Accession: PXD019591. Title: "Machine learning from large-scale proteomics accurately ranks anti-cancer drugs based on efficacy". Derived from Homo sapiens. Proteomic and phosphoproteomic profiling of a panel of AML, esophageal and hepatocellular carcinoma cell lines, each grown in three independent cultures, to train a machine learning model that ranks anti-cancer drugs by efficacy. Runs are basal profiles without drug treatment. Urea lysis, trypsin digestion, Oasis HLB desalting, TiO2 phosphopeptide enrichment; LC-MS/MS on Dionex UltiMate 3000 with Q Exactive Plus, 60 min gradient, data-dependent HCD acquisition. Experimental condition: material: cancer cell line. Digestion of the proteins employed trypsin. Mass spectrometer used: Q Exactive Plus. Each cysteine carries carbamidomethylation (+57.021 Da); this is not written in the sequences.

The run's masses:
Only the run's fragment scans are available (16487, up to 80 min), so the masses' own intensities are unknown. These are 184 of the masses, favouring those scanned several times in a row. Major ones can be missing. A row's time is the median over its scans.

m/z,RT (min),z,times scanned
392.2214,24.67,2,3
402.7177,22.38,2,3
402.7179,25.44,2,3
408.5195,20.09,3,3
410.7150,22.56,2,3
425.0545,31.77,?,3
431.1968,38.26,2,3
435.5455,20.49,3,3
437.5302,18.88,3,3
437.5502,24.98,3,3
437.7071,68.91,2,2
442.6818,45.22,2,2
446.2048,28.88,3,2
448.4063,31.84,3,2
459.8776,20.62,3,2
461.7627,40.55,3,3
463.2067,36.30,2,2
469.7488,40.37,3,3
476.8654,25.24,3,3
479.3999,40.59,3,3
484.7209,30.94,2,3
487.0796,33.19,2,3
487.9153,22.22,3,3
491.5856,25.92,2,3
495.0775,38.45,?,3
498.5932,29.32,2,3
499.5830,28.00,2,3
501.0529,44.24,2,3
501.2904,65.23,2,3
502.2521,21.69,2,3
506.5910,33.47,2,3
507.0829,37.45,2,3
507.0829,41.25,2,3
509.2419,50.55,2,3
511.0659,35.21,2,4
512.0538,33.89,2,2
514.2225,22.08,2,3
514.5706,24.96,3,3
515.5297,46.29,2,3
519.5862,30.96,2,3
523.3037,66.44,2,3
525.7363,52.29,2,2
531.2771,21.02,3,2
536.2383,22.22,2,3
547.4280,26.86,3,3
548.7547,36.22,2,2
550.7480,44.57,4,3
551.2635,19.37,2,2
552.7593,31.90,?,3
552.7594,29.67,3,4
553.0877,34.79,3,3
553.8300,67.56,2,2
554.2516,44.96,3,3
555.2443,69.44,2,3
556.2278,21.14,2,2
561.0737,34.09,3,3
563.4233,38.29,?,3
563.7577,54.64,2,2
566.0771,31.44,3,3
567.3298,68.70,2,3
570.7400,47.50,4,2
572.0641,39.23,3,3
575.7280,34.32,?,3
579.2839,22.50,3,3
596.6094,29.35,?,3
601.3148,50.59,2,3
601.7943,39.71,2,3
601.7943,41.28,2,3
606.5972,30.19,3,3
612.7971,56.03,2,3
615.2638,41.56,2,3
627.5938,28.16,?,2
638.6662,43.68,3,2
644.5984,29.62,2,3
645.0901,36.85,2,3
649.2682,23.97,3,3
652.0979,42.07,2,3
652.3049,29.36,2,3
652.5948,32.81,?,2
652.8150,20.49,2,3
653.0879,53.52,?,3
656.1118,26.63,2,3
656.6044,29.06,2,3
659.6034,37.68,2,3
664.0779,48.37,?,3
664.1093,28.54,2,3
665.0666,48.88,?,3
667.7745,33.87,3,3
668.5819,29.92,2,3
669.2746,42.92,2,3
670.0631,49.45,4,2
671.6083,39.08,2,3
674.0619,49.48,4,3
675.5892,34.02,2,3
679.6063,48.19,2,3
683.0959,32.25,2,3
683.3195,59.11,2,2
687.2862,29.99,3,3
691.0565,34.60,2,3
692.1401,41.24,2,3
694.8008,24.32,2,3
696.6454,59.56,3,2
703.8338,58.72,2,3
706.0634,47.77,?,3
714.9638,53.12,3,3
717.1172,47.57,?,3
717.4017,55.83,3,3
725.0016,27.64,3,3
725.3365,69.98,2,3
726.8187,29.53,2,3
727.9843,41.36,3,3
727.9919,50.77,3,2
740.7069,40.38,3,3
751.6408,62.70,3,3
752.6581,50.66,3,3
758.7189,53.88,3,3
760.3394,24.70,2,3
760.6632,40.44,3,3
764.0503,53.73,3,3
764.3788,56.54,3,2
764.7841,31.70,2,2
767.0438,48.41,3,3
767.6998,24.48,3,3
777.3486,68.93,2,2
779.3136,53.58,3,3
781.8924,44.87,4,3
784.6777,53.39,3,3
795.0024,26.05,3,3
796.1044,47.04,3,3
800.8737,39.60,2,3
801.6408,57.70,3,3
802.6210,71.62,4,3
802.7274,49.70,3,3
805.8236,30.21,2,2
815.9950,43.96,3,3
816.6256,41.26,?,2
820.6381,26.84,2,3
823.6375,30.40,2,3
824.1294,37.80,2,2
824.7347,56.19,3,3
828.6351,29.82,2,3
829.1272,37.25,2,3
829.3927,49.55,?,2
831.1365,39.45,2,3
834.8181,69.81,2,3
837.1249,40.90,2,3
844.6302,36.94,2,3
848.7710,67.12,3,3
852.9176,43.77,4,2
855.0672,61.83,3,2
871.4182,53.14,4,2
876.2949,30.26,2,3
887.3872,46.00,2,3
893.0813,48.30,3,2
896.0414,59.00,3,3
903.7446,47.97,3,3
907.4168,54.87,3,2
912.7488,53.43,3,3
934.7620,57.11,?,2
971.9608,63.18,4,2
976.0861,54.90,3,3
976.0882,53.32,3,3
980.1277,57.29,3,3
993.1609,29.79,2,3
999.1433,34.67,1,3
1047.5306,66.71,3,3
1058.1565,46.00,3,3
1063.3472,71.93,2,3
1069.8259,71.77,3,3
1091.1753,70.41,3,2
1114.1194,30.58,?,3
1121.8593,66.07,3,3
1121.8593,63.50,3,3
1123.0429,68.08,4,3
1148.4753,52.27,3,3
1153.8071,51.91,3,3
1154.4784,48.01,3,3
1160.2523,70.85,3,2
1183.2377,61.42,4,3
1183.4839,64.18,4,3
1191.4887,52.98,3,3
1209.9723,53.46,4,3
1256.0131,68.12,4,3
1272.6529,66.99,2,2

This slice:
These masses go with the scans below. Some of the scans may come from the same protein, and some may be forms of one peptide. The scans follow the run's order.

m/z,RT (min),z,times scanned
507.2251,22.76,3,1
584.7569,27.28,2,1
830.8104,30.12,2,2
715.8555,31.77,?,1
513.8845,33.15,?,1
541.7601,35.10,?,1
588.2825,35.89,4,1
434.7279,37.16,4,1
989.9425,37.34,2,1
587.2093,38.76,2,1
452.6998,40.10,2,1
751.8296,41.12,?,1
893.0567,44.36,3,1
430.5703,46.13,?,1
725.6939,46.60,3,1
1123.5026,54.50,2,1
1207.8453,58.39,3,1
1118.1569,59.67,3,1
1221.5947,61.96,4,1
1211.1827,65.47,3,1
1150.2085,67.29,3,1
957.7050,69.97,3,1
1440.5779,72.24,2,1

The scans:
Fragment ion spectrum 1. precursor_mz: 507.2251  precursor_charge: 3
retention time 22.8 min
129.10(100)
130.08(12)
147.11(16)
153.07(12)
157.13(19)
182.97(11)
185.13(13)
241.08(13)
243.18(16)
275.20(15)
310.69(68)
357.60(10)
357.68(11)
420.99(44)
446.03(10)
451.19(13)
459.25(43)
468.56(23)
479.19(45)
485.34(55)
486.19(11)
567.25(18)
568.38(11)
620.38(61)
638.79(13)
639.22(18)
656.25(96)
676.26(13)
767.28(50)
Ions assigned: y1-H2O at 129.10 | y1 at 147.11 | b2 at 241.08 | y4++ at 243.18 | y2 at 275.20 | a4 at 451.19 | b4 at 479.19 | y4 at 485.34 | y5-H3PO4 at 568.38 | b5 at 639.22 | b6 at 767.28
Candidate sequences:
* [Gln->pyro-Glu]-QETHCQST[Phospho]PLKK, probability 0.90
* [Gln->pyro-Glu]-QETHCQS[Phospho]TPLKK, probability 0.10
Same sequence; the site is what is uncertain.

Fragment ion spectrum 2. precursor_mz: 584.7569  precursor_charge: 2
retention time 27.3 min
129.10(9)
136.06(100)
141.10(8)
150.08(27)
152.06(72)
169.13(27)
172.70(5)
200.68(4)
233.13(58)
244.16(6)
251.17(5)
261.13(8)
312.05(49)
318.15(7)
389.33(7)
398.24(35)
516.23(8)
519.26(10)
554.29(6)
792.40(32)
Ions assigned: y1-H2O at 129.10 | a2 at 233.13 | y2 at 244.16 | b2 at 261.13 | b3 at 318.15 | y4 at 398.24 | y6-H3PO4 at 554.29
Candidate sequences:
* M[Oxidation]IGAQSS[Phospho]PGPK, probability 0.70
* M[Oxidation]IGAQS[Phospho]SPGPK, probability 0.25
Same sequence; the site is what is uncertain.

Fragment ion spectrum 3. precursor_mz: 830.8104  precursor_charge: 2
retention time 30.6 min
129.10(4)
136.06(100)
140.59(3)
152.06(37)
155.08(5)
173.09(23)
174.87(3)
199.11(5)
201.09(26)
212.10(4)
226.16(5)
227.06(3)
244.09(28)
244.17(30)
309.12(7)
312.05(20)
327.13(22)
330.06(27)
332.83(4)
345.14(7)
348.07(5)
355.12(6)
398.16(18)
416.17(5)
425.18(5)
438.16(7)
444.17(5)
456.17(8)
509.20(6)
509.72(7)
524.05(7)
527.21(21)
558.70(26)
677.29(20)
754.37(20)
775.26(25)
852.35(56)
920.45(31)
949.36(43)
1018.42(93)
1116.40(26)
Ions assigned: y1-H2O at 129.10 | a2 at 173.09 | int(TP) at 199.11 | b2 at 201.09 | y2-H2O at 226.16 | int(NE) at 244.09 | y2 at 244.17 | int(DGAT) at 345.14 | b4-H2O at 355.12 | a5 at 416.17 | y3 at 425.18 | b5 at 444.17 | y9-H3PO4++ at 509.72 | b6-H2O at 527.21 | y9++ at 558.70 | y7-H3PO4 at 754.37 | y7 at 852.35 | y9-H3PO4 at 1018.42 | y9 at 1116.40
Candidate sequences:
* AEDGATPS[Phospho]PSNET[Phospho]PK, probability 0.90

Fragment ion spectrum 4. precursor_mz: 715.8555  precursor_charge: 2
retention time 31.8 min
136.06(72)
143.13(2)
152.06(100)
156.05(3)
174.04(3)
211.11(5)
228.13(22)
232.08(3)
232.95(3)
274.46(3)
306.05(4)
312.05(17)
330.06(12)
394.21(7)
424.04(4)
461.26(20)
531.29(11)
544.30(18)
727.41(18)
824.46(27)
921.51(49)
Ions assigned: b2-NH3 at 211.11 | b2 at 228.13 | y9++ at 461.26 | y7 at 727.41 | y8 at 824.46 | y9 at 921.51
Candidate sequences:
* VQTT[Phospho]PPPAVQGQK, probability 0.50
* VQT[Phospho]TPPPAVQGQK, probability 0.40
Same sequence; the site is what is uncertain.

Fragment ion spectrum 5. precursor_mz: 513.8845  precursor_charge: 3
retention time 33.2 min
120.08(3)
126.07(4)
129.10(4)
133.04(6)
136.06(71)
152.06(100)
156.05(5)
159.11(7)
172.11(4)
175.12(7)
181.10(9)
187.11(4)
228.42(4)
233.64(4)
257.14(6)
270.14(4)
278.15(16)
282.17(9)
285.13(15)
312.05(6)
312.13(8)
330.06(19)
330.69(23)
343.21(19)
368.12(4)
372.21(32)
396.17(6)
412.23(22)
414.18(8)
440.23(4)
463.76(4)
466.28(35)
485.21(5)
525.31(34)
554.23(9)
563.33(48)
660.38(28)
Ions assigned: immonium F at 120.08 | immonium C(cam) at 133.04 | y3++ at 172.11 | y1 at 175.12 | a2 at 257.14 | b2 at 285.13 | y3 at 343.21 | b3-H2O at 396.17 | y4-H3PO4 at 412.23 | b3 at 414.18 | b4 at 485.21 | y5-H3PO4 at 525.31 | b5-H2O at 554.23
Candidate sequences:
* HFEASCGQLS[Phospho]PAR, probability 0.99

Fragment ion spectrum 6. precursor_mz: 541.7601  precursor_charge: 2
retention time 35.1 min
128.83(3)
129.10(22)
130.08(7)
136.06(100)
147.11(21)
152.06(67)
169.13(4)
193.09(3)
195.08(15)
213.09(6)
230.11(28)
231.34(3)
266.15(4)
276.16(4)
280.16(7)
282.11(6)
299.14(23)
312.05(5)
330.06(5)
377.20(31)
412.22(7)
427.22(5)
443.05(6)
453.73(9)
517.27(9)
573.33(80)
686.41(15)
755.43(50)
Ions assigned: y1-H2O at 129.10 | y1-NH3 at 130.08 | y1 at 147.11 | b2-NH3 at 213.09 | b2 at 230.11 | y2 at 276.16 | b3-H3PO4 at 299.14 | y3 at 377.20 | b4-H3PO4 at 412.22 | int(PVTE) at 427.22 | y5 at 573.33 | y6 at 686.41 | y7-H3PO4 at 755.43
Candidate sequences:
* TQS[Phospho]LPVTEK, probability 0.99

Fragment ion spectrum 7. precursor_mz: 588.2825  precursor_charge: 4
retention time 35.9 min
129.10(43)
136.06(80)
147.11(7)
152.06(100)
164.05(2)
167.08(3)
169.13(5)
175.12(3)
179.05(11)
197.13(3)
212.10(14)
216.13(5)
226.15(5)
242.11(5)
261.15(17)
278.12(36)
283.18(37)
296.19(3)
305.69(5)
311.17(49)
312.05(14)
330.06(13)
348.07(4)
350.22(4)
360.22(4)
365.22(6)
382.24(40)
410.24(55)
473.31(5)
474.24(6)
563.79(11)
Ions assigned: y1-H2O at 129.10 | y1 at 147.11 | b2 at 226.15 | y2 at 261.15 | y5++ at 305.69 | y3 at 360.22 | y4 at 473.31 | parent-H3PO4++++ at 563.79
Candidate sequences:
* KPS[Phospho]GLN[Deamidated]GEASKSQEM[Oxidation]VHLVNK, probability 0.75
* another sequence or form, probability 0.25

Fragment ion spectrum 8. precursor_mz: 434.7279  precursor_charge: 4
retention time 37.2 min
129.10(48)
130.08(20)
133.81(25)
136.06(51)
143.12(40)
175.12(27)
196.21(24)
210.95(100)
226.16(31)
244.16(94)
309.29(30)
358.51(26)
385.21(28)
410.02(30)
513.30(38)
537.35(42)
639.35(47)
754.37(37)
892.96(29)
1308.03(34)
Ions assigned: none made
Candidate sequences: no peptide assigned

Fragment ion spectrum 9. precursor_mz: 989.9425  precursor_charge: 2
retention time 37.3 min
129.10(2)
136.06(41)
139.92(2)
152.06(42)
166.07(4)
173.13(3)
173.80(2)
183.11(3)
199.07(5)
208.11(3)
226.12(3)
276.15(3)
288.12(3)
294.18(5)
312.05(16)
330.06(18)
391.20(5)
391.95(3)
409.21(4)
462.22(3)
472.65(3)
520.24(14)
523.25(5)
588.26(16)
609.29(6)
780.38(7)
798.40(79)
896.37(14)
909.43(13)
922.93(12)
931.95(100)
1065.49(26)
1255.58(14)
Ions assigned: y1-H2O at 129.10 | b2-H2O at 208.11 | b2 at 226.12 | y2 at 276.15 | b4-NH3 at 409.21 | y4 at 462.22 | y6-H3PO4 at 588.26 | b6-NH3 at 609.29 | y8-H3PO4 at 798.40 | y8 at 896.37 | b10-H2O at 1065.49 | y12-H3PO4 at 1255.58
Candidate sequences:
* QPLSEASNQQPLS[Phospho]GGEEK, probability 0.90

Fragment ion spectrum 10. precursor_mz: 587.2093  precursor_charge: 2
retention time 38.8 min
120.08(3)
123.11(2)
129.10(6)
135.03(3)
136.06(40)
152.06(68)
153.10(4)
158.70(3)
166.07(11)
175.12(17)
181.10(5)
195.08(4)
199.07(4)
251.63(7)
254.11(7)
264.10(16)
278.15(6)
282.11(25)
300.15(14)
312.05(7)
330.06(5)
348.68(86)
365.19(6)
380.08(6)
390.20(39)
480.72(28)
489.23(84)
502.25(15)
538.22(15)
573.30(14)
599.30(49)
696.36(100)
Ions assigned: none made
Candidate sequences: no reliable match

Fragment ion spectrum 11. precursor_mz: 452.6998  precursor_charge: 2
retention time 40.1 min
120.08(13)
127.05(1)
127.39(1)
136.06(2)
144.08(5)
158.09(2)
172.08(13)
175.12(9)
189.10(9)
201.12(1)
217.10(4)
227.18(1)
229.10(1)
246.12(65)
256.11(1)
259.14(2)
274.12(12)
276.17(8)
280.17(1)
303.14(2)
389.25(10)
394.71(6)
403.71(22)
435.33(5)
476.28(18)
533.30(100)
Ions assigned: immonium F at 120.08 | b2-H3PO4 at 127.05 | y1-NH3 at 158.09 | y1 at 175.12 | int(SI) at 201.12 | y2-NH3 at 259.14 | b3-H3PO4 at 274.12 | y2 at 276.17 | y3 at 389.25 | parent-H3PO4++ at 403.71 | y4 at 476.28 | y5 at 533.30
Candidate sequences:
* GS[Phospho]FGSITR, probability 0.99

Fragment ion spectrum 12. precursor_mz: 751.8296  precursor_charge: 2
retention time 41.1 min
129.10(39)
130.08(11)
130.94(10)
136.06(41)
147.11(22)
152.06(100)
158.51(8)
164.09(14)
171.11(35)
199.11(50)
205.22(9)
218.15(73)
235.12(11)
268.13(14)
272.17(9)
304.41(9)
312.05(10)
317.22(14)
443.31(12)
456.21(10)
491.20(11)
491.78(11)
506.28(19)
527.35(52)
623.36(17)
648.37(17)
Ions assigned: y1-H2O at 129.10 | y1-NH3 at 130.08 | y1 at 147.11 | a2 at 171.11 | b2 at 199.11 | y2 at 218.15 | y3 at 317.22 | b5-H3PO4 at 456.21 | y5 at 527.35
Candidate sequences:
* TPTSS[Phospho]PASS[Phospho]PLVAK, probability 0.40
* TPTS[Phospho]SPASS[Phospho]PLVAK, probability 0.15
* TPTSS[Phospho]PAS[Phospho]SPLVAK, probability 0.10
* TPTS[Phospho]S[Phospho]PASSPLVAK, probability 0.10
* another sequence or form, probability 0.25
Same sequence; the site is what is uncertain.

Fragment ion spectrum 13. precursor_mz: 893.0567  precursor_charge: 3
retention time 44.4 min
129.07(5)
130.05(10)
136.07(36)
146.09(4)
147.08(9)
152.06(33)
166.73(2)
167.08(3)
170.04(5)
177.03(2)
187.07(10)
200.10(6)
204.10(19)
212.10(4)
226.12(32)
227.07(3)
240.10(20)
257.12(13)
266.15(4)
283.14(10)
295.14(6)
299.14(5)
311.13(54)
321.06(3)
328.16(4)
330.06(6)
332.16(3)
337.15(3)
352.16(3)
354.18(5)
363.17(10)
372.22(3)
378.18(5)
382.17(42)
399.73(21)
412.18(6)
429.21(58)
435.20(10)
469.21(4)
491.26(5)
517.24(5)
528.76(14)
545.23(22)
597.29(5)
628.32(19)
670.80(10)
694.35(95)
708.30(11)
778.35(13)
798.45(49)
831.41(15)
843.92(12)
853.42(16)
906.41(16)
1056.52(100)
Ions assigned: y1-H2O at 129.07 | y1-NH3 at 130.05 | y1 at 147.08 | y2-NH3 at 187.07 | int(QA) at 200.10 | y2 at 204.10 | int(PQ) at 226.12 | b2-NH3 at 240.10 | b2 at 257.12 | int(PPA) at 266.15 | int(PQG) at 283.14 | b3-NH3 at 311.13 | b3 at 328.16 | y3 at 332.16 | int(APQG) at 354.18 | int(PQH) at 363.17 | b4-NH3 at 382.17 | y4-NH3 at 412.18 | y4 at 429.21 | int(AAYY) at 469.21 | int(PPAPQ) at 491.26 | y10++ at 528.76 | b5-NH3 at 545.23 | int(PQHPPA) at 628.32 | y7 at 694.35 | b6-NH3 at 708.30 | b7-H2O at 778.35 | y8 at 831.41 | b8-H2O at 906.41 | y10 at 1056.52
Candidate sequences:
* QQAAYYAQTS[Phospho]PQGM[Oxidation]PQHPPAPQGQ, probability 0.80
* QQAAYYAQT[Phospho]SPQGM[Oxidation]PQHPPAPQGQ, probability 0.10
Same sequence; the site is what is uncertain.

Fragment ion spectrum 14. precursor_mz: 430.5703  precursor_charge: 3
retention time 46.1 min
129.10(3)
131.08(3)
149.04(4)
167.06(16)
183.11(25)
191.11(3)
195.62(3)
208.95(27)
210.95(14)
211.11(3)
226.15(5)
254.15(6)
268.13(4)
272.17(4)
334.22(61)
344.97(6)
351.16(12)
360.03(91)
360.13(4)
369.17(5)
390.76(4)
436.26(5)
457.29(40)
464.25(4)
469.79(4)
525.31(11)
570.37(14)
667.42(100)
Ions assigned: int(KP) at 226.15 | b3-H3PO4 at 254.15 | y2 at 272.17 | y6++ at 334.22 | y7++ at 390.76 | y4 at 457.29 | y9++ at 469.79 | b6-H3PO4 at 525.31 | y5 at 570.37 | y6 at 667.42
Candidate sequences:
* AS[Phospho]LGTLPLGKPR, probability 0.98

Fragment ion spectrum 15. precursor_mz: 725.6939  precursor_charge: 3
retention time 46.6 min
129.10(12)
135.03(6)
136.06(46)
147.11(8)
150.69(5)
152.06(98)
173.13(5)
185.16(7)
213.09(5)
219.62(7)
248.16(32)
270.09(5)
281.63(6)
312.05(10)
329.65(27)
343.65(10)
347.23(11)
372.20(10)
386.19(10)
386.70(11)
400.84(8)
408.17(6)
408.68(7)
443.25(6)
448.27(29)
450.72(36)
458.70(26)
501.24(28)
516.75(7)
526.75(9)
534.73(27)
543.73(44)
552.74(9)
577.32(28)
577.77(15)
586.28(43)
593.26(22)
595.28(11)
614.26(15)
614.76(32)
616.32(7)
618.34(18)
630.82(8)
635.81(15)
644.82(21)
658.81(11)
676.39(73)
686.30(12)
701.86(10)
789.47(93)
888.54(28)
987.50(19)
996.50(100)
Ions assigned: y1-H2O at 129.10 | y1 at 147.11 | y2 at 248.16 | y3 at 347.23 | b8-H3PO4++ at 386.19 | y4 at 448.27 | b9-H3PO4++ at 450.72 | b10-H3PO4++ at 501.24 | b12-H3PO4++ at 595.28 | b13-H3PO4++ at 644.82 | y6 at 676.39 | y7 at 789.47 | y8 at 888.54
Candidate sequences:
* LS[Phospho]GGHSLHETSTVLVETVTK, probability 0.55
* LSGGHS[Phospho]LHETSTVLVETVTK, probability 0.35
* LSGGHSLHET[Phospho]STVLVETVTK, probability 0.05
Same sequence; the site is what is uncertain.

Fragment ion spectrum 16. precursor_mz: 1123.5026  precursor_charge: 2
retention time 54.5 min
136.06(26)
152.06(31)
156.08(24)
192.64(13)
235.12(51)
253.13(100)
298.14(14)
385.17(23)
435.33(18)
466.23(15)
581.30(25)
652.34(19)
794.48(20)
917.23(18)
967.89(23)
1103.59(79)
Ions assigned: y1 at 156.08 | y2-H2O at 235.12 | y2 at 253.13 | b3-H2O at 298.14 | b4-H2O at 385.17 | y5 at 581.30 | y6 at 652.34 | y11 at 1103.59
Candidate sequences:
* DSLSVSSNDAS[Phospho]PPASVASLQPH, probability 0.35
* DSLSVSS[Phospho]NDASPPASVASLQPH, probability 0.05
* DSLS[Phospho]VSSNDASPPASVASLQPH, probability 0.05
* DSLSVS[Phospho]SNDASPPASVASLQPH, probability 0.05
* another sequence or form, probability 0.50
Same sequence; the site is what is uncertain.

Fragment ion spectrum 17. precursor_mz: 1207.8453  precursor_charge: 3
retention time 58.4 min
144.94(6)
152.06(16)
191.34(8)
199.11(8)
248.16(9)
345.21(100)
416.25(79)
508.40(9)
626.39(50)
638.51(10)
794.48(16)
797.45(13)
Ions assigned: int(PT) at 199.11 | y2 at 248.16 | y3 at 345.21 | y4 at 416.25 | y6 at 626.39 | y8 at 797.45
Candidate sequences:
* YM[Oxidation]AENPTAGVVQEEEEDNLEYDS[Phospho]DGNPIAPTK, probability 0.35
* YM[Oxidation]AENPT[Phospho]AGVVQEEEEDNLEYDSDGNPIAPTK, probability 0.10
* YM[Oxidation]AENPTAGVVQEEEEDNLEY[Phospho]DSDGNPIAPTK, probability 0.10
* another sequence or form, probability 0.45
Same sequence; the site is what is uncertain.

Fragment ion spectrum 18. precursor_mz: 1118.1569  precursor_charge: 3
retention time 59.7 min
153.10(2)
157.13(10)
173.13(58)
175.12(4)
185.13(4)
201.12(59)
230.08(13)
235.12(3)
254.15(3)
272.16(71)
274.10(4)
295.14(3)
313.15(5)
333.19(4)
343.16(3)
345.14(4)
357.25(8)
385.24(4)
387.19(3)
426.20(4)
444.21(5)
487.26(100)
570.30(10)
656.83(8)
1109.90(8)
Ions assigned: int(AI-CO) at 157.13 | a2 at 173.13 | y1 at 175.12 | int(AI) at 185.13 | b2 at 201.12 | int(PH) at 235.12 | b3-H2O at 254.15 | b3 at 272.16 | int(SDA) at 274.10 | int(PGGT) at 313.15 | y3 at 333.19 | int(SDAA) at 345.14 | a4 at 357.25 | b4 at 385.24 | int(AISD) at 387.19 | y5 at 487.26 | y6-H3PO4 at 570.30
Candidate sequences:
* TVAISDAAQLPHDYCTT[Phospho]PGGTLFSTT[Phospho]PGGTR, probability 0.20
* TVAISDAAQLPHDYCTTPGGTLFS[Phospho]TT[Phospho]PGGTR, probability 0.05
* TVAIS[Phospho]DAAQLPHDYCTTPGGTLFSTT[Phospho]PGGTR, probability 0.05
* TVAISDAAQLPHDYCT[Phospho]TPGGTLFSTT[Phospho]PGGTR, probability 0.05
* another sequence or form, probability 0.65
Same sequence; the site is what is uncertain.

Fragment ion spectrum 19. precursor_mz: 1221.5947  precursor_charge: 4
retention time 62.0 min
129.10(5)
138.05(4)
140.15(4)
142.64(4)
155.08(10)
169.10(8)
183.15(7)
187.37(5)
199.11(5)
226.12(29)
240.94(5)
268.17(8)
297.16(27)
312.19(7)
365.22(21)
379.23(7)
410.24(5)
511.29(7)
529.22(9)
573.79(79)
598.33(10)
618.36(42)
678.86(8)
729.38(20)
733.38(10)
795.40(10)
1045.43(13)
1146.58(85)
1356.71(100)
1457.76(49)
Ions assigned: none made
Candidate sequences: not identified

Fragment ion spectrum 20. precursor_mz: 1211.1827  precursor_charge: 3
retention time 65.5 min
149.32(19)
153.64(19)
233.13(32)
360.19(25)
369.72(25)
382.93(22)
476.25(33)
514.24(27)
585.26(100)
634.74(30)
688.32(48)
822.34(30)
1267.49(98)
Ions assigned: int(PYV) at 360.19 | y6 at 476.25 | y15-H3PO4++ at 585.26 | y8 at 688.32 | y15 at 1267.49
Candidate sequences:
* LIPLDEECSMDETPYVETLEPGGSGGS[Phospho]PDGAGGSK, probability 0.45
* LIPLDEECSMDETPYVETLEPGGS[Phospho]GGSPDGAGGSK, probability 0.10
* another sequence or form, probability 0.45
Same sequence; the site is what is uncertain.

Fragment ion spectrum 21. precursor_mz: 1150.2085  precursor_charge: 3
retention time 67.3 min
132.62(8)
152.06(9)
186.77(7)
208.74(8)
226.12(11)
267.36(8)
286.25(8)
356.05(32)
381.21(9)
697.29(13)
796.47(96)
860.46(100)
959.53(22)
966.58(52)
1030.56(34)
Ions assigned: int(PQ) at 226.12 | b7-H3PO4 at 697.29 | y8-CH4SO at 796.47 | y8 at 860.46 | y9 at 959.53 | y10-CH4SO at 966.58 | y10 at 1030.56
Candidate sequences:
* SCSPS[Phospho]PVSPQVQPQAADTISDSVAVPASLLGM[Oxidation]R, probability 0.20
* SCS[Phospho]PSPVSPQVQPQAADTISDSVAVPASLLGM[Oxidation]R, probability 0.15
* S[Phospho]CSPSPVSPQVQPQAADTISDSVAVPASLLGM[Oxidation]R, probability 0.05
* SCSPSPVSPQVQPQAADTIS[Phospho]DSVAVPASLLGM[Oxidation]R, probability 0.05
* another sequence or form, probability 0.55
Same sequence; the site is what is uncertain.

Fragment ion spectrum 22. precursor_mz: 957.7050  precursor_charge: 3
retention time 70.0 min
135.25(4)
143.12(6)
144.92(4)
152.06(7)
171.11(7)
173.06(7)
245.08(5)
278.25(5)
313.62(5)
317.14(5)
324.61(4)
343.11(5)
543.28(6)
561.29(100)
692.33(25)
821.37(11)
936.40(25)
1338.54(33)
Ions assigned: int(GL-CO) at 143.12 | int(GL) at 171.11 | int(GD) at 173.06 | int(DE) at 245.08 | y5-H2O at 543.28 | y5 at 561.29 | y6 at 692.33 | y7 at 821.37 | y8 at 936.40 | y12 at 1338.54
Candidate sequences:
* [Acetyl]-MMNNSGYS[Phospho]DAGLGLGDETDEMPSTEK, probability 0.25
* [Acetyl]-MMNNS[Phospho]GYSDAGLGLGDETDEMPSTEK, probability 0.25
* [Acetyl]-MMNNSGY[Phospho]SDAGLGLGDETDEMPSTEK, probability 0.05
* another sequence or form, probability 0.45
Same sequence; the site is what is uncertain.

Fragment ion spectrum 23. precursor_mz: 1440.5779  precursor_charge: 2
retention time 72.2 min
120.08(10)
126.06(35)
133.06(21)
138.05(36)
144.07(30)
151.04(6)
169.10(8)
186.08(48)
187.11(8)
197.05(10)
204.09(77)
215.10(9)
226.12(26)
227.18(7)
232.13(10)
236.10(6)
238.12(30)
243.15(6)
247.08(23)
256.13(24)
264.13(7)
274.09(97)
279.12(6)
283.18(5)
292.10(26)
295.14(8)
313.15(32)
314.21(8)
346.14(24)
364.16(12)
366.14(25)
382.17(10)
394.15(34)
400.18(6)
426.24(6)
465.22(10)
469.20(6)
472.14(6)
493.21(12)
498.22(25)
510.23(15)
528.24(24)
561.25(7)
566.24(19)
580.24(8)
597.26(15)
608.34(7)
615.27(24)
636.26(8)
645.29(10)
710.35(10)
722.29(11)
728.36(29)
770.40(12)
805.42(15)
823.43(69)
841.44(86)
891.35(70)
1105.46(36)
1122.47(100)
Ions assigned: immonium F at 120.08 | y1 at 133.06 | y2-NH3 at 215.10 | int(PAG) at 226.12 | b2 at 227.18 | y2 at 232.13 | int(SPA-H2O) at 238.12 | int(SPA) at 256.13 | int(SPAG) at 313.15 | b3 at 314.21 | int(MDV) at 346.14 | int(FMD) at 394.15 | int(PAGSS) at 400.18 | int(FMDV) at 493.21 | int(PPSSE) at 498.22 | b7-H2O at 608.34 | int(PPSSEF) at 645.29 | b9 at 770.40 | b10-H2O at 823.43 | b10 at 841.44 | y10-NH3 at 1105.46 | y10 at 1122.47
Candidate sequences:
* LLSPAGSSGAPAS[Phospho]PACSS[Phospho]PPSSEFMDVN, probability 0.75
* LLSPAGSSGAPAS[Phospho]PACS[Phospho]SPPSSEFMDVN, probability 0.10
Same sequence; the site is what is uncertain.

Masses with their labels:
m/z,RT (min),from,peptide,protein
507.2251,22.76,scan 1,[Gln->pyro-Glu]-QETHCQST[Phospho]PLKK (site uncertain),ANLN
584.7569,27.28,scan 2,M[Oxidation]IGAQSS[Phospho]PGPK (site uncertain),TRIO
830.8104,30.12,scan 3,AEDGATPS[Phospho]PSNET[Phospho]PK,MARCKS
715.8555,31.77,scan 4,VQTT[Phospho]PPPAVQGQK (site uncertain),AAK1
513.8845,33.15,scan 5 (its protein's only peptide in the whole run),HFEASCGQLS[Phospho]PAR,TEPSIN (rests on one peptide)
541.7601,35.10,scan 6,TQS[Phospho]LPVTEK,ANLN
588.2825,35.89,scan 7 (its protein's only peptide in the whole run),KPS[Phospho]GLN[Deamidated]GEASKSQEM[Oxidation]VHLVNK (uncertain),"CD44, if the peptide is right (rests on one peptide)"
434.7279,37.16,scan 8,unlabelled,-
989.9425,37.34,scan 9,QPLSEASNQQPLS[Phospho]GGEEK,ANLN
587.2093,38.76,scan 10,unlabelled,-
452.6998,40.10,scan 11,GS[Phospho]FGSITR,FLNC
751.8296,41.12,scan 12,TPTSS[Phospho]PASS[Phospho]PLVAK (only a guess),"RRP1B, if the peptide is right"
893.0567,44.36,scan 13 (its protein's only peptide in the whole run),QQAAYYAQTS[Phospho]PQGM[Oxidation]PQHPPAPQGQ (site uncertain),FUBP1 (rests on one peptide)
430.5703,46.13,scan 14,AS[Phospho]LGTLPLGKPR,TRIO
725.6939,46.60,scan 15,LS[Phospho]GGHSLHETSTVLVETVTK (site uncertain),FLNC
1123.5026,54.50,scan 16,DSLSVSSNDAS[Phospho]PPASVASLQPH (only a guess),"TRIO, if the peptide is right"
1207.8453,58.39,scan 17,YM[Oxidation]AENPTAGVVQEEEEDNLEYDS[Phospho]DGNPIAPTK (only a guess),"DDX42, if the peptide is right"
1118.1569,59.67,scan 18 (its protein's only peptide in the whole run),TVAISDAAQLPHDYCTT[Phospho]PGGTLFSTT[Phospho]PGGTR (only a guess),"EIF4EBP2, if the peptide is right (rests on one peptide)"
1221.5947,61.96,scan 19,unlabelled,-
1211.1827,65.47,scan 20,LIPLDEECSMDETPYVETLEPGGSGGS[Phospho]PDGAGGSK (only a guess),"PPP1R10, if the peptide is right"
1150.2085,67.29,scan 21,SCSPS[Phospho]PVSPQVQPQAADTISDSVAVPASLLGM[Oxidation]R (only a guess),"ANLN, if the peptide is right"
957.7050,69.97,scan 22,[Acetyl]-MMNNSGYS[Phospho]DAGLGLGDETDEMPSTEK (only a guess),"FLNC, if the peptide is right"
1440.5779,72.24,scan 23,LLSPAGSSGAPAS[Phospho]PACSS[Phospho]PPSSEFMDVN (site uncertain),USP11

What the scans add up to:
- Scans 1, 6 and 9: 3 peptides of Anillin (ANLN, Q9NQW6). These scans cover residues 42-59, 465-476 and 483-491 of its 1124 residues. Scan 21 may belong here too.
- Scans 2 and 14: 2 peptides of Triple functional domain protein (TRIO, O75962). These scans cover residues 1757-1767 and 2439-2450 of its 3097 residues. Scan 16 may belong here too.
- Scans 11 and 15: 2 peptides of Filamin-C (FLNC, Q14315). These scans cover residues 2232-2239 and 2597-2616 of its 2725 residues. Scan 22 may belong here too.